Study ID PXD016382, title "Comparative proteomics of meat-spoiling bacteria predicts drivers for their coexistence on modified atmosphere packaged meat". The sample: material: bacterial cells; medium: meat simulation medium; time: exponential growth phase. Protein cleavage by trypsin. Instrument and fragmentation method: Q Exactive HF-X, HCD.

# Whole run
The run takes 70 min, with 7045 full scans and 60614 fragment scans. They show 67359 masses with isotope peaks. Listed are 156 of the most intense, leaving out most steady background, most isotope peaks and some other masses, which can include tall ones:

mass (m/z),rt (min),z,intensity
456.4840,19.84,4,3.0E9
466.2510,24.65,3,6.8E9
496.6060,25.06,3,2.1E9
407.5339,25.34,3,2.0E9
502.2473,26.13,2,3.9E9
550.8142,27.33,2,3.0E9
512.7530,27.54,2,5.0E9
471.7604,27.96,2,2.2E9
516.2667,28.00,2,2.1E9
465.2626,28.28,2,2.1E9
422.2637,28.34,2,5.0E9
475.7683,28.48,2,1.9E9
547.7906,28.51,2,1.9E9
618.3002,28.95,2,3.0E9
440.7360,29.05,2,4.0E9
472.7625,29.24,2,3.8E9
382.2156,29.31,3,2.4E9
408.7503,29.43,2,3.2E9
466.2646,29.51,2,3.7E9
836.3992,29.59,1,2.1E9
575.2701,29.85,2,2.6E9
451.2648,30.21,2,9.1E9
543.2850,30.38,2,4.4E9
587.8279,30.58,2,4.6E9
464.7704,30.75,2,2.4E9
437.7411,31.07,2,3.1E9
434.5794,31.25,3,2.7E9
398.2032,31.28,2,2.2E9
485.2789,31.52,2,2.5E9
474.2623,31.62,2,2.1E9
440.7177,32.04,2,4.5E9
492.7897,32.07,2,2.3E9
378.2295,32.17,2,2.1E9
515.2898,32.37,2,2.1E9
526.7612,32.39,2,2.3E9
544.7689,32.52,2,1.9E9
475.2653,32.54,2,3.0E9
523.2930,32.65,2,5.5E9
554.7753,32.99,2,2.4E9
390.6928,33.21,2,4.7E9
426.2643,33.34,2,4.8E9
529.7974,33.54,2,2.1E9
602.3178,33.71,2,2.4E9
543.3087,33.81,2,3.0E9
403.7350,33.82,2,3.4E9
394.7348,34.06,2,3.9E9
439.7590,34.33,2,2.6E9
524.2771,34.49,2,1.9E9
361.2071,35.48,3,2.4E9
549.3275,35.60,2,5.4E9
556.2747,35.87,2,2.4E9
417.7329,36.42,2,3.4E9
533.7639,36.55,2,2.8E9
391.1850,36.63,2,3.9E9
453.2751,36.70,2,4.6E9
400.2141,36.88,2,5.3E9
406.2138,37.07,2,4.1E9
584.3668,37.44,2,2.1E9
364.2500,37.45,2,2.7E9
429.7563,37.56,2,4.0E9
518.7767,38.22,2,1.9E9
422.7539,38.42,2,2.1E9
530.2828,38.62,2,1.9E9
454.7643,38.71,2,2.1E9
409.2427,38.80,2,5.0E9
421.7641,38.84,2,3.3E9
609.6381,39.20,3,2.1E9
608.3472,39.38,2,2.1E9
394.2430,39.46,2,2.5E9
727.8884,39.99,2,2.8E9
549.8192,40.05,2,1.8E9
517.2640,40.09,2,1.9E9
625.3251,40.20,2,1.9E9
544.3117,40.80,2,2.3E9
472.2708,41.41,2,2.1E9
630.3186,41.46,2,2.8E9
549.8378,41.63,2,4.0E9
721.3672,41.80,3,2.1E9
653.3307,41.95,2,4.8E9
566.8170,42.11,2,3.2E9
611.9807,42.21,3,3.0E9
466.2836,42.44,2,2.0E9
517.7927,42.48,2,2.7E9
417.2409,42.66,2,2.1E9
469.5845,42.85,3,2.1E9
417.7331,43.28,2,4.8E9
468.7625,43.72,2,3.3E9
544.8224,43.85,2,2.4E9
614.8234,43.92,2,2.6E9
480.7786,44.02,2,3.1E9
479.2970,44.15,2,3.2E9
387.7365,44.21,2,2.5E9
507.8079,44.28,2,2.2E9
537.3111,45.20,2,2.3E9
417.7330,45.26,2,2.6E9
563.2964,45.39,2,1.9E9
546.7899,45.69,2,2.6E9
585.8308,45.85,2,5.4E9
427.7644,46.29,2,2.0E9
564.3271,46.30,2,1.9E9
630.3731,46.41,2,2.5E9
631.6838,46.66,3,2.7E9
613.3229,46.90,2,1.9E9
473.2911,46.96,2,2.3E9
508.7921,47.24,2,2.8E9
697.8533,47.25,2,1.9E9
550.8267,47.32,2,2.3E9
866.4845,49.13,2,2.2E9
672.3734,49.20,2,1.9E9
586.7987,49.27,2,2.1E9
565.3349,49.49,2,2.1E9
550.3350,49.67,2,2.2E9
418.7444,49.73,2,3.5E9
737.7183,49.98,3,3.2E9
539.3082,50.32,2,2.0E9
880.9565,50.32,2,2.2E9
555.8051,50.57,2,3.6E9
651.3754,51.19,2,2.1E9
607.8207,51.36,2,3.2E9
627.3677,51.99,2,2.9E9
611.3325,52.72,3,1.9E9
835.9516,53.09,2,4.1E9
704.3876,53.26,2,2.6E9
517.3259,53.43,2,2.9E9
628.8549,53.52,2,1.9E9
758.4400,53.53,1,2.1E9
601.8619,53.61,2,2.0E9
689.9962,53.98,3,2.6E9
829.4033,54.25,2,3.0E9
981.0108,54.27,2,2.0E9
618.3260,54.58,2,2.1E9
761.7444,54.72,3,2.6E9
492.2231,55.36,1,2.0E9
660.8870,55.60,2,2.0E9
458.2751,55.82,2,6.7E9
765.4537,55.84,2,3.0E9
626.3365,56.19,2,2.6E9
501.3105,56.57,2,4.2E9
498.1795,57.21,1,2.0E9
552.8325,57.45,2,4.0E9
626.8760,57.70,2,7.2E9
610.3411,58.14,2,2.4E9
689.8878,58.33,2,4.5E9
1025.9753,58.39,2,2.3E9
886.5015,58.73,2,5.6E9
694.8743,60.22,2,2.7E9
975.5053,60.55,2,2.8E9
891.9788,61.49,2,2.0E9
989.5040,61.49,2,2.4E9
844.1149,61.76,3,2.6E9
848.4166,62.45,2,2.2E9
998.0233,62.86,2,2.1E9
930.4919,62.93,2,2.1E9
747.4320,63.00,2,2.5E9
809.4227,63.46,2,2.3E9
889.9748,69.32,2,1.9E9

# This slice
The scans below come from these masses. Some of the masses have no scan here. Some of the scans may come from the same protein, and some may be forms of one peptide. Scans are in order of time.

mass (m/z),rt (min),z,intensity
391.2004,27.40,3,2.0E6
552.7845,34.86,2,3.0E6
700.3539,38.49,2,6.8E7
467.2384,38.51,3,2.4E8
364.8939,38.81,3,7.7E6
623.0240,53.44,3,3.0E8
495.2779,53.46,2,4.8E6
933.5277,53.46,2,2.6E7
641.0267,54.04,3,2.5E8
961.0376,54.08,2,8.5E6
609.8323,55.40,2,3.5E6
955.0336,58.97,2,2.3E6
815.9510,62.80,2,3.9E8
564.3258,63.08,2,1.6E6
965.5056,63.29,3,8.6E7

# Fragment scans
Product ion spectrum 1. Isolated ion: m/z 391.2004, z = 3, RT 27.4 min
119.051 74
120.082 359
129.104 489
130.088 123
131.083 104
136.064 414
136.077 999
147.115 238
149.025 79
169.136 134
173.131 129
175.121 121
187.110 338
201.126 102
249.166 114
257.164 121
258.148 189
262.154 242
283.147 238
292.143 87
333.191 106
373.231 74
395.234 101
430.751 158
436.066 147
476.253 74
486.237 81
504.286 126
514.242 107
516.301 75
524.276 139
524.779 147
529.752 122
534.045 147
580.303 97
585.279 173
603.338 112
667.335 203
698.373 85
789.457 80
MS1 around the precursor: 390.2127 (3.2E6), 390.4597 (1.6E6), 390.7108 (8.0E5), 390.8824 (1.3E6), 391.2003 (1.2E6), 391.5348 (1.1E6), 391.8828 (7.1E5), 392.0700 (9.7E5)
Match: ISGSELAHDSR
Certainty: confident
From: Similar to glutathione reductase (C122C_1050, A0ABM9V4M6)
Ions assigned: {"y1": 175.121, "y2": 262.154, "y4": 514.242, "y5": 585.279, "y6": 698.373, "y9^2": 486.237, "y10^2": 529.752, "b2": 201.126, "b3": 258.148, "a2": 173.131}

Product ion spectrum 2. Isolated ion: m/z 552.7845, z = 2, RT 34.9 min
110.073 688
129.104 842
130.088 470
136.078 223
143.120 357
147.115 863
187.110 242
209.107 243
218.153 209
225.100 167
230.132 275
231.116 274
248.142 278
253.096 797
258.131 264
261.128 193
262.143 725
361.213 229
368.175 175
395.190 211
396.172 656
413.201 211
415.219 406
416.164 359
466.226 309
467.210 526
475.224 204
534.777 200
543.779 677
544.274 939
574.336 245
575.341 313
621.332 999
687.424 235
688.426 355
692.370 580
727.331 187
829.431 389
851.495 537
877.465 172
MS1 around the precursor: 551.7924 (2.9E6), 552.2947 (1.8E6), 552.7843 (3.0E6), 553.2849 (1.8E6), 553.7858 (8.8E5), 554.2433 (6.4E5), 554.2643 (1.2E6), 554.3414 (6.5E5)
Match: QFHAPYVDK
Certainty: confident
From: Similar to glutathione reductase (C122C_1050, A0ABM9V4M6)
Ions assigned: {"y1": 147.115, "y2": 262.143, "y3": 361.213, "y5": 621.332, "y6": 692.370, "y7": 829.431, "y7^2": 415.219, "b3": 413.201, "y1-H2O": 129.104, "y1-NH3": 130.088, "b3-H2O": 395.190, "b3-NH3": 396.172, "b4-H2O": 466.226, "b4-NH3": 467.210, "b6-NH3": 727.331, "a2": 248.142, "prec-H2O^2": 543.779, "prec-NH3^2": 544.274, "internal HA": 209.107, "internal PY": 261.128, "internal PYVD": 475.224, "imm H": 110.073, "imm Y": 136.078}

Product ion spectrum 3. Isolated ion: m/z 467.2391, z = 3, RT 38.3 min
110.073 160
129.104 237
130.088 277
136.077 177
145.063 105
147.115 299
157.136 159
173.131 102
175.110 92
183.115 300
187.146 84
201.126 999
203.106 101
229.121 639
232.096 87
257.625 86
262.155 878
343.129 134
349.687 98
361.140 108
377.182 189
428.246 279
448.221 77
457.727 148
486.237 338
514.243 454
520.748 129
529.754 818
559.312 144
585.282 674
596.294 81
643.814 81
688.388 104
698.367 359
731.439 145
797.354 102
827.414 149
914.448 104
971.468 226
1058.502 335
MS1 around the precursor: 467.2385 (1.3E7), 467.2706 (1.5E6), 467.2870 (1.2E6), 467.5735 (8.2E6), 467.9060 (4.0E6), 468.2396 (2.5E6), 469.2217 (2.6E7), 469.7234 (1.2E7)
Compared with scan 1, this peptide measures about 228.12 Da heavier. Recurring here: that scan's y2, y4, y5, y6, y9^2 and y10^2.
Match: LDISGSELAHDSR
Certainty: confident
From: Similar to glutathione reductase (C122C_1050, A0ABM9V4M6)
Ions assigned: {"y2": 262.155, "y3": 377.182, "y4": 514.243, "y4^2": 257.625, "y5": 585.282, "y6": 698.367, "y6^2": 349.687, "y7": 827.414, "y8": 914.448, "y8^2": 457.727, "y9": 971.468, "y9^2": 486.237, "y10": 1058.502, "y10^2": 529.754, "y12^2": 643.814, "b2": 229.121, "y10-H2O^2": 520.748, "a2": 201.126, "internal SG": 145.063, "internal SGS": 232.096, "internal SGSE": 361.140, "imm H": 110.073}

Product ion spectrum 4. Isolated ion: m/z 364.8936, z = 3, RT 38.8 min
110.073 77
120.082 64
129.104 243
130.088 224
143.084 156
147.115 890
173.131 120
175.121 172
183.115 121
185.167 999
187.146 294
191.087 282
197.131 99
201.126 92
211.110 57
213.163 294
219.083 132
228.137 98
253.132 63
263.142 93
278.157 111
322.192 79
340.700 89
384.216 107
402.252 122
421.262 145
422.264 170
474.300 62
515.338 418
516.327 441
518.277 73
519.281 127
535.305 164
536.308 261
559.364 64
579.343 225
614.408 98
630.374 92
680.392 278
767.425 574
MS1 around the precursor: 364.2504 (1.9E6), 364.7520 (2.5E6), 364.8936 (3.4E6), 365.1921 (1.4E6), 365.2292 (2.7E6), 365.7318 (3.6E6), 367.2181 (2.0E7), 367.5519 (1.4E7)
Match: IVISTGLRPH
Certainty: confident
From: Similar to glutathione reductase (C122C_1050, A0ABM9V4M6)
Ions assigned: {"y2": 253.132, "y5": 579.343, "y6": 680.392, "y6^2": 340.700, "y7": 767.425, "y7^2": 384.216, "b2": 213.163, "a2": 185.167, "imm H": 110.073}

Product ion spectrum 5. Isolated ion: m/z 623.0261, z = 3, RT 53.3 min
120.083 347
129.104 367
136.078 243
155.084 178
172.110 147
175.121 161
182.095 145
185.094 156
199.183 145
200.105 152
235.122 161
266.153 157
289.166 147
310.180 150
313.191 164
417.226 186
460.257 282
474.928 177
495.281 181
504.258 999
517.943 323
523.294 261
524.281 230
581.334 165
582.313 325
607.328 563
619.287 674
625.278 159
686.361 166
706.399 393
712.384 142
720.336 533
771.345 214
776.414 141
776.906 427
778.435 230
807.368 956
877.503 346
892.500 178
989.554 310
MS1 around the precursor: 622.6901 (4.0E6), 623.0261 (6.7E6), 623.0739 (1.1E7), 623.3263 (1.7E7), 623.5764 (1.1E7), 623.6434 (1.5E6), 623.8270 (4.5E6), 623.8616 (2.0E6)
Match: APIHYPVVPSVVFTSPR via the M+1 peak
Certainty: confident
From: Similar to glutathione reductase (C122C_1050, A0ABM9V4M6)
Ions assigned: {"y1": 175.121, "y4": 460.257, "y5": 607.328, "y6": 706.399, "y8": 892.500, "y9": 989.554, "y9^2": 495.281, "b5": 582.313, "b7": 778.435, "b8": 877.503, "imm F": 120.083, "imm Y": 136.078}

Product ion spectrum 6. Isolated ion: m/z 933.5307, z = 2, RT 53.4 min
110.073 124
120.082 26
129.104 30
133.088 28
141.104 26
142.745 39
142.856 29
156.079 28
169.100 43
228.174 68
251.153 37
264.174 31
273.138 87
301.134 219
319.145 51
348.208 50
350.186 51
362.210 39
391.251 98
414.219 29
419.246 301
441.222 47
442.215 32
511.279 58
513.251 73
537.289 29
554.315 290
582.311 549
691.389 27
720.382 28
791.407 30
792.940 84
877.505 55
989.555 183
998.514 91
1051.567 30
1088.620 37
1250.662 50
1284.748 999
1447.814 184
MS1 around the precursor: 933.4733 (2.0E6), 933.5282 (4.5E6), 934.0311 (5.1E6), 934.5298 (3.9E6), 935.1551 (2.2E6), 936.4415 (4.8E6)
Match: APIHYPVVPSVVFTSPR
Certainty: probable
From: Similar to glutathione reductase (C122C_1050, A0ABM9V4M6)
Ions assigned: {"y9": 989.555, "y10": 1088.620, "y12": 1284.748, "y13": 1447.814, "y14^2": 792.940, "b2": 169.100, "b4": 419.246, "b5": 582.311, "b8": 877.505, "b3-H2O": 264.174, "a2": 141.104, "a4": 391.251, "a5": 554.315, "internal IH": 251.153, "internal HY-CO": 273.138, "internal HY": 301.134, "internal PIH": 348.208, "internal IHY": 414.219, "imm H": 110.073, "imm F": 120.082}

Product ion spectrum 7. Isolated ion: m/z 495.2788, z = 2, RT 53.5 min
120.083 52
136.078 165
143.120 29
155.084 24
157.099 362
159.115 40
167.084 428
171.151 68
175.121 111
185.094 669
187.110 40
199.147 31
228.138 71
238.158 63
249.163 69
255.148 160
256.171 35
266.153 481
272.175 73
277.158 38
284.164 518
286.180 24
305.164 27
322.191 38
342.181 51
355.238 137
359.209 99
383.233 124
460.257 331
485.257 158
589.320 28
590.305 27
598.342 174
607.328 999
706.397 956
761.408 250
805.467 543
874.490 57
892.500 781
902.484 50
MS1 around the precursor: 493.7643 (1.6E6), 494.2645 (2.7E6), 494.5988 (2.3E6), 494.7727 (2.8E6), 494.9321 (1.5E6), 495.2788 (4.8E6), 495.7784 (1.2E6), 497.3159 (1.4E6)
Match: PSVVFTSPR
Certainty: confident
From: Similar to glutathione reductase (C122C_1050, A0ABM9V4M6)
Ions assigned: {"y1": 175.121, "y2": 272.175, "y3": 359.209, "y4": 460.257, "y5": 607.328, "y6": 706.397, "y7": 805.467, "y8": 892.500, "b2": 185.094, "b3": 284.164, "b4": 383.233, "y2-NH3": 255.148, "y3-NH3": 342.181, "y5-H2O": 589.320, "y5-NH3": 590.305, "y8-H2O": 874.490, "b2-H2O": 167.084, "b3-H2O": 266.153, "a2": 157.099, "a3": 256.171, "a4": 355.238, "internal SV-CO": 159.115, "internal VV-CO": 171.151, "internal SV": 187.110, "internal VV": 199.147, "internal SVV": 286.180, "imm F": 120.083}

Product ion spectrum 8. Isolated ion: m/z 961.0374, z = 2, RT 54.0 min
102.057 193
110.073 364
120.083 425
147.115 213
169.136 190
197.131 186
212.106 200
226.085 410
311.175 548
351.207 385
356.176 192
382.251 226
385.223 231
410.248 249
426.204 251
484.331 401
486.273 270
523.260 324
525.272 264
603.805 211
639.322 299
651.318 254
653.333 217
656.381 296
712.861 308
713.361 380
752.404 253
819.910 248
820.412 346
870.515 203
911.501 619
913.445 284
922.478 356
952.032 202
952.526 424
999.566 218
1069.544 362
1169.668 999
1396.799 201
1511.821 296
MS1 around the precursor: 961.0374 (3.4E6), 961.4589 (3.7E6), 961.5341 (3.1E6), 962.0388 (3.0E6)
Match: VPNVDNIGLETLGLTHTK
Certainty: confident
From: Similar to glutathione reductase (C122C_1050, A0ABM9V4M6)
Ions assigned: {"y1": 147.115, "y3": 385.223, "y4": 486.273, "y6": 656.381, "y8": 870.515, "y9": 999.566, "y11": 1169.668, "y13": 1396.799, "y14": 1511.821, "y17^2": 911.501, "b2": 197.131, "b3": 311.175, "b4": 410.248, "b5": 525.272, "b6": 639.322, "b7": 752.404, "a2": 169.136, "a4": 382.251, "prec-H2O^2": 952.032, "prec-NH3^2": 952.526, "internal PN": 212.106, "internal PNVD": 426.204, "internal PNVDNI": 653.333, "imm E": 102.057, "imm H": 110.073}

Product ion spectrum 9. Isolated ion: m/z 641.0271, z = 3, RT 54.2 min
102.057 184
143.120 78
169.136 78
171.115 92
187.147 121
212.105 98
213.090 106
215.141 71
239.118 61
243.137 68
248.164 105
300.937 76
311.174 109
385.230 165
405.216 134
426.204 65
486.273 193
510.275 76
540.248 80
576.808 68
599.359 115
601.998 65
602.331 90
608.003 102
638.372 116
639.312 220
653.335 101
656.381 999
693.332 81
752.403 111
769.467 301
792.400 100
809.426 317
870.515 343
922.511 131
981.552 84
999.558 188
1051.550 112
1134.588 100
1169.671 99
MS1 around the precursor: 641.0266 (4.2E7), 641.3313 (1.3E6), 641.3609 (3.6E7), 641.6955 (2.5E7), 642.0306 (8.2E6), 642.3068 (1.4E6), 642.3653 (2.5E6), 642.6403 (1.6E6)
Same neutral mass as scan 8, in a different charge state and at about the same time. The peaks in common include scan 8's b3, b6, b7, y4, y6, y8, y9 and y11.
Match: VPNVDNIGLETLGLTHTK
Certainty: probable
From: Similar to glutathione reductase (C122C_1050, A0ABM9V4M6)
Ions assigned: {"y2": 248.164, "y4": 486.273, "y5": 599.359, "y6": 656.381, "y7": 769.467, "y8": 870.515, "y9": 999.558, "y11": 1169.671, "y17^3": 608.003, "b3": 311.174, "b6": 639.312, "b7": 752.403, "b8": 809.426, "b9": 922.511, "b10": 1051.550, "y6-H2O": 638.372, "y9-H2O": 981.552, "b8-NH3": 792.400, "b11-H2O": 1134.588, "a2": 169.136, "internal IG-CO": 143.120, "internal IG": 171.115, "internal TL-CO": 187.147, "internal PN": 212.105, "internal TL": 215.141, "internal TH": 239.118, "internal LE": 243.137, "internal PNVD": 426.204, "internal PNVDN": 540.248, "internal PNVDNI": 653.335, "imm E": 102.057}

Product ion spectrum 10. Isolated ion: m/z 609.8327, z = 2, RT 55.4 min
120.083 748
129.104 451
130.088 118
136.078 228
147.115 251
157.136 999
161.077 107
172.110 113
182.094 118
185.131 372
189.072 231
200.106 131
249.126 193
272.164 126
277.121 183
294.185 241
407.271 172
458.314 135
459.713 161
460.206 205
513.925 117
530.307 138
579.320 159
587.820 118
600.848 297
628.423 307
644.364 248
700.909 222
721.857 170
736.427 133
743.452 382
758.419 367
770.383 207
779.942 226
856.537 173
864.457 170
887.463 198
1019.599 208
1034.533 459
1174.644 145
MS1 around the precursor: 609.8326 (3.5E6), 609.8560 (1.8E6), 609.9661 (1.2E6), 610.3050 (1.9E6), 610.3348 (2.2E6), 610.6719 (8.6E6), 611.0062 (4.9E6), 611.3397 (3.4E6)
Match: AIFESTYLFK
Certainty: confident
From: Similar to glutathione reductase (C122C_1050, A0ABM9V4M6)
Ions assigned: {"y1": 147.115, "y2": 294.185, "y3": 407.271, "y6": 758.419, "y7": 887.463, "y8": 1034.533, "b2": 185.131, "y1-H2O": 129.104, "y1-NH3": 130.088, "a2": 157.136, "internal FE-CO": 249.126, "internal FE": 277.121, "imm F": 120.083, "imm Y": 136.078}

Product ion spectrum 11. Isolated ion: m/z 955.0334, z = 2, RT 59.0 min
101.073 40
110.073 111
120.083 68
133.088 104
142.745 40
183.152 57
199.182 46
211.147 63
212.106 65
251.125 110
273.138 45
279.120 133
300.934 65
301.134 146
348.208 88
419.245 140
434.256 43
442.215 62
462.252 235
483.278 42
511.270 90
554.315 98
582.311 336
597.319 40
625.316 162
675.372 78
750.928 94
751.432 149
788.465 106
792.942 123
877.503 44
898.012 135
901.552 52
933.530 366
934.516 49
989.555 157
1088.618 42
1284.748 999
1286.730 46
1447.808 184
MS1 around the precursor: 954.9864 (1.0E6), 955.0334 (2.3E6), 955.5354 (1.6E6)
Match: [+43.0058]-APIHYPVVPSVVFTSPR
Certainty: unlikely
From: Similar to glutathione reductase (C122C_1050, A0ABM9V4M6), if the peptide is right
Ions assigned: {"y9": 989.555, "y10": 1088.618, "y12": 1284.748, "y13": 1447.808, "y14^2": 792.942, "y16^2": 898.012, "b2": 212.106, "b4": 462.252, "b5": 625.316, "a4": 434.256, "a5": 597.319, "internal PI-CO": 183.152, "internal PI": 211.147, "internal HY-CO": 273.138, "internal HY": 301.134, "internal PIH": 348.208, "internal PIHY": 511.270, "imm H": 110.073, "imm F": 120.083}

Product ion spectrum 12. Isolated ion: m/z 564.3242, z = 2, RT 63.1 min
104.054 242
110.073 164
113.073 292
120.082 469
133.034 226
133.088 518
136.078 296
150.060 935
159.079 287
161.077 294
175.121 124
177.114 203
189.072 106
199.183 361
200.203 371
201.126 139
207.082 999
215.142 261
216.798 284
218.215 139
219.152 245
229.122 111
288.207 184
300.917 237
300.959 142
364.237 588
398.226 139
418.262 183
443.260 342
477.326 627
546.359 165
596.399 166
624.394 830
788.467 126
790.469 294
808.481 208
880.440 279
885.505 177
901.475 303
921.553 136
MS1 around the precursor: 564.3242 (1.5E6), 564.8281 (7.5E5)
Match: LIHLFPSIGM
Certainty: confident
From: Similar to glutathione reductase (C122C_1050, A0ABM9V4M6)
Ions assigned: {"y1": 150.060, "y2": 207.082, "y8": 901.475, "b3": 364.237, "b4": 477.326, "b5": 624.394, "b7": 808.481, "b8": 921.553, "y2-H2O": 189.072, "b7-H2O": 790.469, "a2": 199.183, "a5": 596.399, "internal SI": 201.126, "internal HLF": 398.226, "imm M": 104.054, "imm H": 110.073, "imm F": 120.082}

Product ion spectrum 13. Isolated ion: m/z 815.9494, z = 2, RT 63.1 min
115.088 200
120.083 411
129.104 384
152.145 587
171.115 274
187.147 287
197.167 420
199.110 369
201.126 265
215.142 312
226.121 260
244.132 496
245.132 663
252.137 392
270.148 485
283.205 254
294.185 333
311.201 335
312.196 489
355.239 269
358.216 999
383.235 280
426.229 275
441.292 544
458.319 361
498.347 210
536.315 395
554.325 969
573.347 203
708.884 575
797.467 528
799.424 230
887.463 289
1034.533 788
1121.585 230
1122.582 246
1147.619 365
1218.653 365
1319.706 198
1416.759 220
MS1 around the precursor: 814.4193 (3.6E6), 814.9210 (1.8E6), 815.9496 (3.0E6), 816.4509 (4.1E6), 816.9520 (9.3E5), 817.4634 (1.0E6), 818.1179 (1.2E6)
Relative to scan 10, this peptide measures about 412.23 Da heavier. The peaks in common include scan 10's y2, y7 and y8.
Match: LTPTAIFESTYLFK
Certainty: confident
From: Similar to glutathione reductase (C122C_1050, A0ABM9V4M6)
Ions assigned: {"y2": 294.185, "y7": 887.463, "y8": 1034.533, "y9": 1147.619, "y10": 1218.653, "y11": 1319.706, "y12": 1416.759, "y12^2": 708.884, "b2": 215.142, "b3": 312.196, "y1-H2O": 129.104, "a2": 187.147, "internal PTA-H2O": 252.137, "internal PTA": 270.148, "internal PTAI": 383.235, "imm F": 120.083}

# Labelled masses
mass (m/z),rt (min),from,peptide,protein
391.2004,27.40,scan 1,ISGSELAHDSR,Similar to glutathione reductase (A0ABM9V4M6)
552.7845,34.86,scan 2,QFHAPYVDK,Similar to glutathione reductase (A0ABM9V4M6)
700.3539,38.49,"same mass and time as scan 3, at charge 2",LDISGSELAHDSR,Similar to glutathione reductase (A0ABM9V4M6)
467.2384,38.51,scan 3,LDISGSELAHDSR,Similar to glutathione reductase (A0ABM9V4M6)
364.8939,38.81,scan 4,IVISTGLRPH,Similar to glutathione reductase (A0ABM9V4M6)
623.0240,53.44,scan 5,APIHYPVVPSVVFTSPR via the M+1 peak,Similar to glutathione reductase (A0ABM9V4M6)
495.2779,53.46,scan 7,PSVVFTSPR,Similar to glutathione reductase (A0ABM9V4M6)
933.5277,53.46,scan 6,APIHYPVVPSVVFTSPR,Similar to glutathione reductase (A0ABM9V4M6)
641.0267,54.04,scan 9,VPNVDNIGLETLGLTHTK,Similar to glutathione reductase (A0ABM9V4M6)
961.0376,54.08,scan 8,VPNVDNIGLETLGLTHTK,Similar to glutathione reductase (A0ABM9V4M6)
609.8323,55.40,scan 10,AIFESTYLFK,Similar to glutathione reductase (A0ABM9V4M6)
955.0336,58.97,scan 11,[+43.0058]-APIHYPVVPSVVFTSPR (only a guess),"Similar to glutathione reductase (A0ABM9V4M6), if the peptide is right"
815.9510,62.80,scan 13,LTPTAIFESTYLFK,Similar to glutathione reductase (A0ABM9V4M6)
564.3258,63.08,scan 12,LIHLFPSIGM,Similar to glutathione reductase (A0ABM9V4M6)
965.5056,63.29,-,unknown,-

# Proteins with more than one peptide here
- Scans 1, 2, 3, 4, 5, 6, 7, 8, 9, 10, 12 and 13: 10 peptides of Similar to glutathione reductase (C122C_1050, A0ABM9V4M6). These scans cover residues 134-143, 145-157, 204-212, 262-279, 309-322, 330-346 and 428-437 of its 443 residues. Scan 11 may belong here too.